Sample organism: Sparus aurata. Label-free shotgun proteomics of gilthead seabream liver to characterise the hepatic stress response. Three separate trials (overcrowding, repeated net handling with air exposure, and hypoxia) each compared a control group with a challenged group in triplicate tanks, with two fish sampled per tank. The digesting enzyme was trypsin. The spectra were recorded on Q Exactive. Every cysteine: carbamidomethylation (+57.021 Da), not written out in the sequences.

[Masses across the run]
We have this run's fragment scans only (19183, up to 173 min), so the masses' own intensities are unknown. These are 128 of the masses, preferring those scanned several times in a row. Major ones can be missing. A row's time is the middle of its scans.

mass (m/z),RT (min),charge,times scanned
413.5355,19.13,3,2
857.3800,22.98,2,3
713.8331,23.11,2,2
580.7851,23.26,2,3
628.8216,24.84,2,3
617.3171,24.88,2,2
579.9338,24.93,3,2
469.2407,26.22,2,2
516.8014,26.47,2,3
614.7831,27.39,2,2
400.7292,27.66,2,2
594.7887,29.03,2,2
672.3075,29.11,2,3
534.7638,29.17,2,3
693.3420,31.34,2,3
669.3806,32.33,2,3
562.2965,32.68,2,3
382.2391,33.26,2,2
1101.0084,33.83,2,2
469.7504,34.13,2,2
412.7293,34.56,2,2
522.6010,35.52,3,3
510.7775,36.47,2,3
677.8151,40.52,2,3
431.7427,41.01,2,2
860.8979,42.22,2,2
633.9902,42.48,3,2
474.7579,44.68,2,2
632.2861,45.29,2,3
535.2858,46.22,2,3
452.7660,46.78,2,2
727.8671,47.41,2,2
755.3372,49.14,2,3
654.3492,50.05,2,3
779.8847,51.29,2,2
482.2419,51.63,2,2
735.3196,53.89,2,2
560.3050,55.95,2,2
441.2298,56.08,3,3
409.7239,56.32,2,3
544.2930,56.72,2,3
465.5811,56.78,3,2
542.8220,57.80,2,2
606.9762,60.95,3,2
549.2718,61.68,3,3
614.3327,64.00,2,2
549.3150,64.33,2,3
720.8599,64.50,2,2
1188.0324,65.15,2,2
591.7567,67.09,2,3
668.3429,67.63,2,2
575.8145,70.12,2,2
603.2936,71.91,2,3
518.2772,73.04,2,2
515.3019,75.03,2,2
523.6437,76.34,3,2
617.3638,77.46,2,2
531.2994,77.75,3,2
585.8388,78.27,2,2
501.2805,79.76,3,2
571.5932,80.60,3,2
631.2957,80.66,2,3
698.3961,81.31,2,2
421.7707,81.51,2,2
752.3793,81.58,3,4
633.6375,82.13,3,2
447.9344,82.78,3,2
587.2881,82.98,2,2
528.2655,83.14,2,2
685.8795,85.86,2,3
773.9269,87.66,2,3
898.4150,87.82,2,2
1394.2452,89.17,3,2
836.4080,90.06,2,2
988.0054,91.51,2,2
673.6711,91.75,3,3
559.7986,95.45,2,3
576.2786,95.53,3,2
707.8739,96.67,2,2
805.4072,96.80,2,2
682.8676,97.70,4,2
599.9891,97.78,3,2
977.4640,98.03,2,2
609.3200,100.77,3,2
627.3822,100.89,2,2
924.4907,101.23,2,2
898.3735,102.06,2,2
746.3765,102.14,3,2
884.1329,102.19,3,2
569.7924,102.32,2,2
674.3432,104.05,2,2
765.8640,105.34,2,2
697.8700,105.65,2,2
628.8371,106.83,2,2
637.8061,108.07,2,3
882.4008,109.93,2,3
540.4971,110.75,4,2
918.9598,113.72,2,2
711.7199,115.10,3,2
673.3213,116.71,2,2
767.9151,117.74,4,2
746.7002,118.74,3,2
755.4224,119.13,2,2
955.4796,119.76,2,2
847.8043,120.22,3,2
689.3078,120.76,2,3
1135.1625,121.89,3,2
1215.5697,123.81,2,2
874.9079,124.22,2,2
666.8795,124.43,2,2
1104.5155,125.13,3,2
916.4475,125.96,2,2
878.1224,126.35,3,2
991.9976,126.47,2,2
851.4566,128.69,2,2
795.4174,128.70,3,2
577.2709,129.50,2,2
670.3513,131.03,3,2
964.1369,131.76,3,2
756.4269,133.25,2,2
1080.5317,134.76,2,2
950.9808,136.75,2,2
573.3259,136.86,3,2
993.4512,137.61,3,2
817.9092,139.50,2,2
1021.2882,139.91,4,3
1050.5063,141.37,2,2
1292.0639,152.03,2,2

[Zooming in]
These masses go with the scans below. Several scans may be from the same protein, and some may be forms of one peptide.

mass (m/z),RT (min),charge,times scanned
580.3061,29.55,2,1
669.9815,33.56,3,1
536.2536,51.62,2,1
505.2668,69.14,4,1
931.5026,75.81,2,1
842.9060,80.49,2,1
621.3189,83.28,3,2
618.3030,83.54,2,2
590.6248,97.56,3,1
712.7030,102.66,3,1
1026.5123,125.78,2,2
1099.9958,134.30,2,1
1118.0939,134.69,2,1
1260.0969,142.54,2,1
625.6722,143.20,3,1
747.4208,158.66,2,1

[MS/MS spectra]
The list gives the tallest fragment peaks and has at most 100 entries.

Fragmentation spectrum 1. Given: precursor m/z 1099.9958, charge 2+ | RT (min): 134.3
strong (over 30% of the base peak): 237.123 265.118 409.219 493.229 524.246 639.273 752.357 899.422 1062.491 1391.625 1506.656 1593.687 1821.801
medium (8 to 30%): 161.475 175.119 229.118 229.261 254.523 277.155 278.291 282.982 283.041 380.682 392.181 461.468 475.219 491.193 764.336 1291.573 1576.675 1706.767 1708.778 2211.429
Top hit: TYLDLSDTNNYFIDDYAR, high, 99%
Explained peaks: a_2 = 237.123, y_13 = 1593.687, y_7 = 899.422, b_2 = 265.118, y_3 = 409.219, y_12 = 1506.656, y_4 = 524.246, y_5 = 639.273, b_4 = 493.229, y_11 = 1391.625, y_15 = 1821.801, y_8 = 1062.491, y_6 = 752.357, y_14 = 1706.767, int(YLD) = 392.181, b_4-H2O = 475.219, int(LD) = 229.118, y_1 = 175.119, int(YL) = 277.155

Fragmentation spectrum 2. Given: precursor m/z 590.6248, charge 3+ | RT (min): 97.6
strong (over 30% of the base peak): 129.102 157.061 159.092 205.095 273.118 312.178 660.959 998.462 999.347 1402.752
Top hit: NSAISWINNLETDHR, low, 60%
Explained peaks: y_2 = 312.178, y_8 = 998.462, b_3 = 273.118, immonium W = 159.092

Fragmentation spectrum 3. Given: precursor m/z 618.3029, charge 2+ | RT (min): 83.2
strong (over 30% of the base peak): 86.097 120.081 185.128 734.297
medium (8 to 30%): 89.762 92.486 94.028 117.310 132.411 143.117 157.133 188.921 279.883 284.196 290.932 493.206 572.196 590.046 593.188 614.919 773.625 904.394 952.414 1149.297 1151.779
Top hit: IAVAFPEDMDK, fairly high, 90%
Explained peaks: immonium L/I = 86.097, y_6 = 734.297, b_2 = 185.128, immonium F = 120.081, a_2 = 157.133, y_8 = 952.414, b_3 = 284.196

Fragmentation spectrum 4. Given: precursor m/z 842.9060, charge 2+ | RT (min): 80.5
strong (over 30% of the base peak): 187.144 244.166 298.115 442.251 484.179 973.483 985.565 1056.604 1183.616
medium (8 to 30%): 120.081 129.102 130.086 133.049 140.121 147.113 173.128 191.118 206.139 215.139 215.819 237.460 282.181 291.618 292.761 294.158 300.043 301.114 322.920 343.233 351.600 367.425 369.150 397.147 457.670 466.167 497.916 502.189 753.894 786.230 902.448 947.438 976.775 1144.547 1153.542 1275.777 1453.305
Top hit: SGGGGADPLAETVDDVPK, fairly high, 90%
Explained peaks: y_11 = 1183.616, y_2 = 244.166, b_7-H2O = 484.179, y_9 = 973.483, b_5-H2O = 298.115, y_1-H2O = 129.102, y_1 = 147.113, b_6-H2O = 369.150, int(GGAD) = 301.114, y_8 = 902.448, b_7 = 502.189, y_1-NH3 = 130.086, int(PLA) = 282.181, y_3 = 343.233

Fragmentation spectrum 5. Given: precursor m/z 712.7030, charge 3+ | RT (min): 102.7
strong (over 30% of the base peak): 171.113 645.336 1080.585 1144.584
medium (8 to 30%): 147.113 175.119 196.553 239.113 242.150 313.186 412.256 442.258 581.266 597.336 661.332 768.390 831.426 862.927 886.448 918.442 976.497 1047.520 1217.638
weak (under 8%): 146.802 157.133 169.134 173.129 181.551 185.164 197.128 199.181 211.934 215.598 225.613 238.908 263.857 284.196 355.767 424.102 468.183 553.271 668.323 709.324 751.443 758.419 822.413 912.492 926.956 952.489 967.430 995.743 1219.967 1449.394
Top hit: VAIQLNDTHPAM[Oxidation]AIPELMR, high, 98%
Explained peaks: y_10-CH4SO = 1080.585, y_10 = 1144.584, b_2 = 171.113, y_5 = 645.336, y_15(2+) = 862.927, y_16-NH3(2+) = 918.442, int(AIQ) = 313.186, y_1 = 175.119, y_9 = 1047.520, y_8 = 976.497, y_11-CH4SO = 1217.638, b_4 = 412.256, y_8-CH4SO = 912.492, y_16(2+) = 926.956, int(NDTH) = 468.183, y_6 = 758.419, b_3 = 284.196

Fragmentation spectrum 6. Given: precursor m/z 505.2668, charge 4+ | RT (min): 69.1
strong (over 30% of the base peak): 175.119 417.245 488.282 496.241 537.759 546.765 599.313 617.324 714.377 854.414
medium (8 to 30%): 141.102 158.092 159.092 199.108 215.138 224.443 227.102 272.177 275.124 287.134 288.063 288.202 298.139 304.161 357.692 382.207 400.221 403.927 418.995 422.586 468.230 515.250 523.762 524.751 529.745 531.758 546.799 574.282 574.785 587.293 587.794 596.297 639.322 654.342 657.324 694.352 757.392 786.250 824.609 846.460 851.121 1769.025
Top hit: RTFAYTNHTVLPEALER, high, 99%
Explained peaks: y_4 = 488.282, b_9-H2O(2+) = 537.759, b_7 = 854.414, y_1 = 175.119, y_5 = 617.324, y_6 = 714.377, b_9(2+) = 546.765, y_3 = 417.245, b_8(2+) = 496.241, y_5-H2O = 599.313, y_2 = 304.161, int(PE) = 227.102, int(PE-CO) = 199.108, b_10(2+) = 596.297, y_6(2+) = 357.692, b_10-H2O(2+) = 587.293, int(PEA) = 298.139, y_2-NH3 = 287.134, b_5 = 639.322, y_3-NH3 = 400.221, y_1-NH3 = 158.092

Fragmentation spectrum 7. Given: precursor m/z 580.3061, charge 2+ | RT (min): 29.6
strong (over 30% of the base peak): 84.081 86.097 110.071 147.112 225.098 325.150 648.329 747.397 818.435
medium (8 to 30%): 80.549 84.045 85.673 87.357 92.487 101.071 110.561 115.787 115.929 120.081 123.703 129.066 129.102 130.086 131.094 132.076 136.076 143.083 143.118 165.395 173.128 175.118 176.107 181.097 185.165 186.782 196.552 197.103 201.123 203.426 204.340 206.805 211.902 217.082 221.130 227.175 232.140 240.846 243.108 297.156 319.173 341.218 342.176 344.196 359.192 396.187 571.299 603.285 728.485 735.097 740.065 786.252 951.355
Top hit: QNVAVTVESGR, high, 99%
Explained peaks: y_6 = 648.329, y_8 = 818.435, b_3-NH3 = 325.150, y_7 = 747.397, b_2-H2O = 225.098, b_4-NH3 = 396.187, b_2 = 243.108, immonium E-H2O = 84.045, a_1 = 101.071, precursor-H2O(2+) = 571.299, y_3 = 319.173, b_3 = 342.176, y_1 = 175.118, y_2 = 232.140

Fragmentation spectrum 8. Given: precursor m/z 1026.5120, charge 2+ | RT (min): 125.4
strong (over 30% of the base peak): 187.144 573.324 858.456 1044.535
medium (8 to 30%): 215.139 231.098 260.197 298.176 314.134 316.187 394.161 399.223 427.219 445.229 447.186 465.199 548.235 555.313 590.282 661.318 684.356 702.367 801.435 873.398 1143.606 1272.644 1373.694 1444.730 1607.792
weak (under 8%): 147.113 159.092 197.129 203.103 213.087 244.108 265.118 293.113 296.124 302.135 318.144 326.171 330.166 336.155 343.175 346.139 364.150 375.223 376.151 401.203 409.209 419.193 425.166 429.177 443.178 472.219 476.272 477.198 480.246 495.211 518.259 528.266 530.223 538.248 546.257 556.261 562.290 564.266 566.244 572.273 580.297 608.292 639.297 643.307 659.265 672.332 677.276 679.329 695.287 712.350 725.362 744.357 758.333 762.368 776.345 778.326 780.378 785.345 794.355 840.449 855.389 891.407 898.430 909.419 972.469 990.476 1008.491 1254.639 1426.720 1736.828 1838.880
Top hit: TITEYATEVWGVEPTDLK, high, 99%
Explained peaks: y_5 = 573.324, y_9 = 1044.535, y_8 = 858.456, a_2 = 187.144, y_10 = 1143.606, y_6 = 702.367, y_12 = 1373.694, int(TE) = 231.098, b_2 = 215.139, b_4-H2O = 427.219, y_13 = 1444.730, y_6-H2O = 684.356, int(PTD) = 314.134, y_2 = 260.197, int(TEY) = 394.161, y_11 = 1272.644, b_4 = 445.229, y_14 = 1607.792, b_3-H2O = 298.176, b_6-H2O = 661.318, y_7 = 801.435, y_5-H2O = 555.313, b_5-H2O = 590.282, b_3 = 316.187, int(TEYA) = 465.199, int(YAT-H2O) = 318.144, b_8-H2O = 891.407, int(EVWG) = 472.219, y_3 = 375.223, b_9-H2O = 990.476, b_7-H2O = 762.368, int(TE-H2O) = 213.087, y_1 = 147.113, int(TE-CO) = 203.103, y_13-H2O = 1426.720, int(TEV) = 330.166, int(EPTD) = 443.178, b_5 = 608.292, y_4 = 476.272, int(EY) = 293.113, b_8 = 909.419, int(ATEV) = 401.203, int(TEY-H2O) = 376.151, int(PTD-H2O) = 296.124, y_11-H2O = 1254.639, int(WG) = 244.108, int(YAT) = 336.155, y_8-H2O = 840.449, int(ATE) = 302.135, b_9 = 1008.491, int(EYA-H2O) = 346.139, b_6 = 679.329, a_5 = 580.297, int(EY-CO) = 265.118, int(VEP) = 326.171, y_15 = 1736.828, int(VWG) = 343.175, b_2-H2O = 197.129, int(EYA) = 364.150, immonium W = 159.092, b_7 = 780.378

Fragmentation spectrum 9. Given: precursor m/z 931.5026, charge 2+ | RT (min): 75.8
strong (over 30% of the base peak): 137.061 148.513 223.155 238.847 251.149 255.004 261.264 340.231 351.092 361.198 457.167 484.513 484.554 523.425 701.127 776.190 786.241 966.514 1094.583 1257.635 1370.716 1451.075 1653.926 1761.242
Top hit: HLQIIYQINQAHLDR, fairly high, 90%
Explained peaks: y_10 = 1257.635, a_2 = 223.155, b_2 = 251.149, b_3-H2O = 361.198, y_11 = 1370.716, y_9 = 1094.583, y_8 = 966.514

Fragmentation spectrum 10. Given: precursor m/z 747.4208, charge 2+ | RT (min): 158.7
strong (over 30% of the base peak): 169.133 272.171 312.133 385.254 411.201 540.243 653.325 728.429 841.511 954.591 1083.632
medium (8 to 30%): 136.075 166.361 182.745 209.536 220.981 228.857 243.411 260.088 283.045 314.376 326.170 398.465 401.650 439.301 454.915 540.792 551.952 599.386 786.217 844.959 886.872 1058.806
Top hit: [Formyl]-WPVELLETLLPR, fairly high, 90%
Explained peaks: b_2 = 312.133, y_2 = 272.171, y_7 = 841.511, y_8 = 954.591, b_4 = 540.243, y_9 = 1083.632, y_3 = 385.254, b_3 = 411.201, b_5 = 653.325, y_6 = 728.429, y_5 = 599.386, int(PVE) = 326.170

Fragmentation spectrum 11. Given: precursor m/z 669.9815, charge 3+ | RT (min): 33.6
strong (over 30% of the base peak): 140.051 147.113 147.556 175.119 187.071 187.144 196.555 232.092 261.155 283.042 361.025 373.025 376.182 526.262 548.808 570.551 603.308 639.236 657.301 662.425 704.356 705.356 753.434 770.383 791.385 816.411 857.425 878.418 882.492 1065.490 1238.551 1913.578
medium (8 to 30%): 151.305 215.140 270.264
Top hit: VSTTHMISSGESSTNLDNK, high, 99%
Explained peaks: y_2 = 261.155, b_7 = 770.383, y_8 = 878.418, y_7 = 791.385, int(GE) = 187.071, y_5 = 603.308, b_6 = 657.301, b_5 = 526.262, y_6 = 704.356, y_3 = 376.182, y_1 = 147.113, y_12 = 1238.551, int(SSG) = 232.092

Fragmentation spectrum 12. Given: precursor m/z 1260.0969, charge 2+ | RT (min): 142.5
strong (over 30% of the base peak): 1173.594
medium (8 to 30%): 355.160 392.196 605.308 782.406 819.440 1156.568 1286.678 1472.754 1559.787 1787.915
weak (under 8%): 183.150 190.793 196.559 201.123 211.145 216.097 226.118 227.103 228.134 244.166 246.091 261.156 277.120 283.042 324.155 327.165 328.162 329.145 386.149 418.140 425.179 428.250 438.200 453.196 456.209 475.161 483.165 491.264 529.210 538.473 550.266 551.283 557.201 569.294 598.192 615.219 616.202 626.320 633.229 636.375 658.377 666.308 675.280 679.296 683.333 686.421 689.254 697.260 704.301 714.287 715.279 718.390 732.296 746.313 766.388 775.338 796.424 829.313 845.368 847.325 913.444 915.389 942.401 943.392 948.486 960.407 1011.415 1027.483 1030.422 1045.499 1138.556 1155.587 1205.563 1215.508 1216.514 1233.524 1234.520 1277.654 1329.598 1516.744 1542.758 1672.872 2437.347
Top hit: GTGGMNDVDISWIPQETLNVMNK, high, 99%
Explained peaks: y_10 = 1173.594, y_11 = 1286.678, y_13 = 1559.787, y_10-NH3 = 1156.568, y_5 = 605.308, y_7 = 819.440, y_3 = 392.196, y_12 = 1472.754, int(PQE) = 355.160, y_15 = 1787.915, int(PQETLN) = 683.333, y_6 = 718.390, b_8-H2O = 714.287, b_10-H2O = 942.401, int(PQ) = 226.118, b_10 = 960.407, y_2 = 261.156, b_7 = 633.229, y_14 = 1672.872, b_9-H2O = 829.313, int(PQET) = 456.209, b_9 = 847.325, b_8 = 732.296, y_8 = 948.486, b_7-NH3 = 616.202, b_12-H2O iso1 = 1216.514, b_7-H2O = 615.219, b_12-H2O = 1215.508, b_12 iso1 = 1234.520, int(NDV) = 329.145, y_4 = 491.264, int(MN) = 246.091, a_8 = 704.301, b_12 = 1233.524, int(PQETL) = 569.294, int(GMND) = 418.140, b_5-H2O = 386.149, int(TLNV) = 428.250, int(LN) = 228.134, int(IS) = 201.123, y_10-H2O = 1155.587, y_13-NH3 = 1542.758, int(IP-CO) = 183.150, b_3 = 216.097, b_11-NH3 = 1030.422, int(IP) = 211.145

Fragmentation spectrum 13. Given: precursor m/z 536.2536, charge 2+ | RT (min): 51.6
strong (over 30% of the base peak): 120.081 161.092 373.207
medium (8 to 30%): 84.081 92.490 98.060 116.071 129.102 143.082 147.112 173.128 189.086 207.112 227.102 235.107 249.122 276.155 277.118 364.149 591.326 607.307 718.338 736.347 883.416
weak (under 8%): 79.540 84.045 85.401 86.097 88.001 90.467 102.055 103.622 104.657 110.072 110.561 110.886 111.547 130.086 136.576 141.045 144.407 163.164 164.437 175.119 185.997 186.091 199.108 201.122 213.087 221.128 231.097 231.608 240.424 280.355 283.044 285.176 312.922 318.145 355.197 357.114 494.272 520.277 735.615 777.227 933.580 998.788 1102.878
Top hit: TSFESFPEK, high, 99%
Explained peaks: immonium F = 120.081, y_3 = 373.207, a_2 = 161.092, y_5 = 607.307, int(FE-CO) = 249.122, b_2 = 189.086, int(SF-CO) = 207.112, int(PE) = 227.102, y_1-H2O = 129.102, y_6 = 736.347, y_1 = 147.112, y_7 = 883.416, y_2 = 276.155, immonium K-NH3 = 84.081, int(FE) = 277.118, y_6-H2O = 718.338, int(SFE) = 364.149, int(SF) = 235.107, y_1-NH3 = 130.086, immonium E-H2O = 84.045, y_4 = 520.277, int(PE-CO) = 199.108, immonium E = 102.055, y_3-H2O = 355.197, b_3-H2O = 318.145

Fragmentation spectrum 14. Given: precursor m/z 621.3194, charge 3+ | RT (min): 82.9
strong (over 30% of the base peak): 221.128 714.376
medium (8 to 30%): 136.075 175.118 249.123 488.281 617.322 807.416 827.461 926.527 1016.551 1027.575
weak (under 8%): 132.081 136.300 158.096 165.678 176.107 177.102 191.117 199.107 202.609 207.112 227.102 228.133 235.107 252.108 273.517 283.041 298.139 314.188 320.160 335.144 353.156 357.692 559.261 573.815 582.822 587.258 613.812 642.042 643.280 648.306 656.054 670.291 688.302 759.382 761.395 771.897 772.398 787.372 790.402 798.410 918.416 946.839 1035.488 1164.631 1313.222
Against scan 6, the neutral mass is about 156.10 Da lighter. Recurring here: scan 6's y_1, y_4, y_5, y_6 and y_6(2+).
Top hit: TFAYTNHTVLPEALER, high, 99%
Explained peaks: a_2 = 221.128, y_6 = 714.376, y_7 = 827.461, y_8 = 926.527, y_9 = 1027.575, b_2 = 249.123, y_1 = 175.118, y_4 = 488.281, y_14(2+) = 807.416, y_5 = 617.322, immonium Y = 136.075, y_10-H2O(2+) = 573.815, int(PE) = 227.102, int(PEA) = 298.139, y_10 = 1164.631, y_14-H2O(2+) = 798.410, b_9 = 1035.488, b_3 = 320.160, y_6(2+) = 357.692, int(AY-CO) = 207.112, int(NH) = 252.108, y_13(2+) iso1 = 772.398, y_10(2+) = 582.822, b_8-H2O = 918.416, y_13(2+) = 771.897, int(TNH-H2O) = 335.144, int(AY) = 235.107, int(TNH) = 353.156, int(PE-CO) = 199.107

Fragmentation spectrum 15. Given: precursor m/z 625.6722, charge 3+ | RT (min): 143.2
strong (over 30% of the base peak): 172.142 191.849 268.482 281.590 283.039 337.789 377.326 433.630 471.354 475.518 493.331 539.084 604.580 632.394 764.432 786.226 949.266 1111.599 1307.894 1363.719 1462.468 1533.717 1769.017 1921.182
Top hit: DGLSVLELFHGQTLAFK, low, 60%
Explained peaks: y_7 = 764.432, b_10 = 1111.599

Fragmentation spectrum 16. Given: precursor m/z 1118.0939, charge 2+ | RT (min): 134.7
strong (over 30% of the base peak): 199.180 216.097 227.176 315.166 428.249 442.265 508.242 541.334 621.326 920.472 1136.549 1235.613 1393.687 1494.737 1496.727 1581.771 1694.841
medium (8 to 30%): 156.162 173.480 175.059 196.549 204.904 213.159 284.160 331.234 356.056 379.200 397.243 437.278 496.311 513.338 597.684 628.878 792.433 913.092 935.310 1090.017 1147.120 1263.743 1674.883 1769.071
Top hit: LLSQVLSTGTVTDEGILETMK, high, 99%
Explained peaks: y_15 = 1581.771, y_13 = 1393.687, y_16 = 1694.841, y_10 = 1136.549, int(SQV) = 315.166, int(SQ) = 216.097, b_4 = 442.265, y_14 = 1494.737, y_5 = 621.326, int(LSQV) = 428.249, b_5 = 541.334, y_8 = 920.472, a_2 = 199.180, b_2 = 227.176, y_4 = 508.242, y_11 = 1235.613, y_3 = 379.200, a_5 = 513.338, int(VL) = 213.159

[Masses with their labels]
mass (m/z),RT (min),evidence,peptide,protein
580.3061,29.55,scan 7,QNVAVTVESGR,APOB
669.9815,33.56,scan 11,VSTTHMISSGESSTNLDNK,APOB
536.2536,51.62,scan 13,TSFESFPEK,PYGL
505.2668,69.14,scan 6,RTFAYTNHTVLPEALER,PYGL
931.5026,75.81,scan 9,HLQIIYQINQAHLDR,PYGL
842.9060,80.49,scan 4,SGGGGADPLAETVDDVPK,HDHD5
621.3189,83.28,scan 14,TFAYTNHTVLPEALER,PYGL
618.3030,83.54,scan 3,IAVAFPEDMDK,PYGL
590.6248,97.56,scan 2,NSAISWINNLETDHR (uncertain),"UGGT1, if the peptide is right"
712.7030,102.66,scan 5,VAIQLNDTHPAM[Oxidation]AIPELMR,PYGL
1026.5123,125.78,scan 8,TITEYATEVWGVEPTDLK,PYGL
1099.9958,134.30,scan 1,TYLDLSDTNNYFIDDYAR,UGGT1
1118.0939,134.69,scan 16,LLSQVLSTGTVTDEGILETMK,THNSL2
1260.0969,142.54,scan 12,GTGGMNDVDISWIPQETLNVMNK,Translocon-associated protein subunit alpha (A0A671U6G3)
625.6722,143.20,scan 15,DGLSVLELFHGQTLAFK (uncertain),"THNSL2, if the peptide is right"
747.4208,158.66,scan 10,[Formyl]-WPVELLETLLPR,PYGL

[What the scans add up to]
- Scans 3, 5, 6, 8, 9, 10, 13 and 14: 8 peptides of Alpha-1,4 glucan phosphorylase (PYGL, A0A671WEA0). These scans cover residues 323-350, 369-423 and 815-832 of its 853 residues.
- Scans 7 and 11: 2 peptides of Apolipoprotein B (APOB, A0A671VIR8). These scans cover residues 1921-1939 and 2841-2851 of its 4385 residues.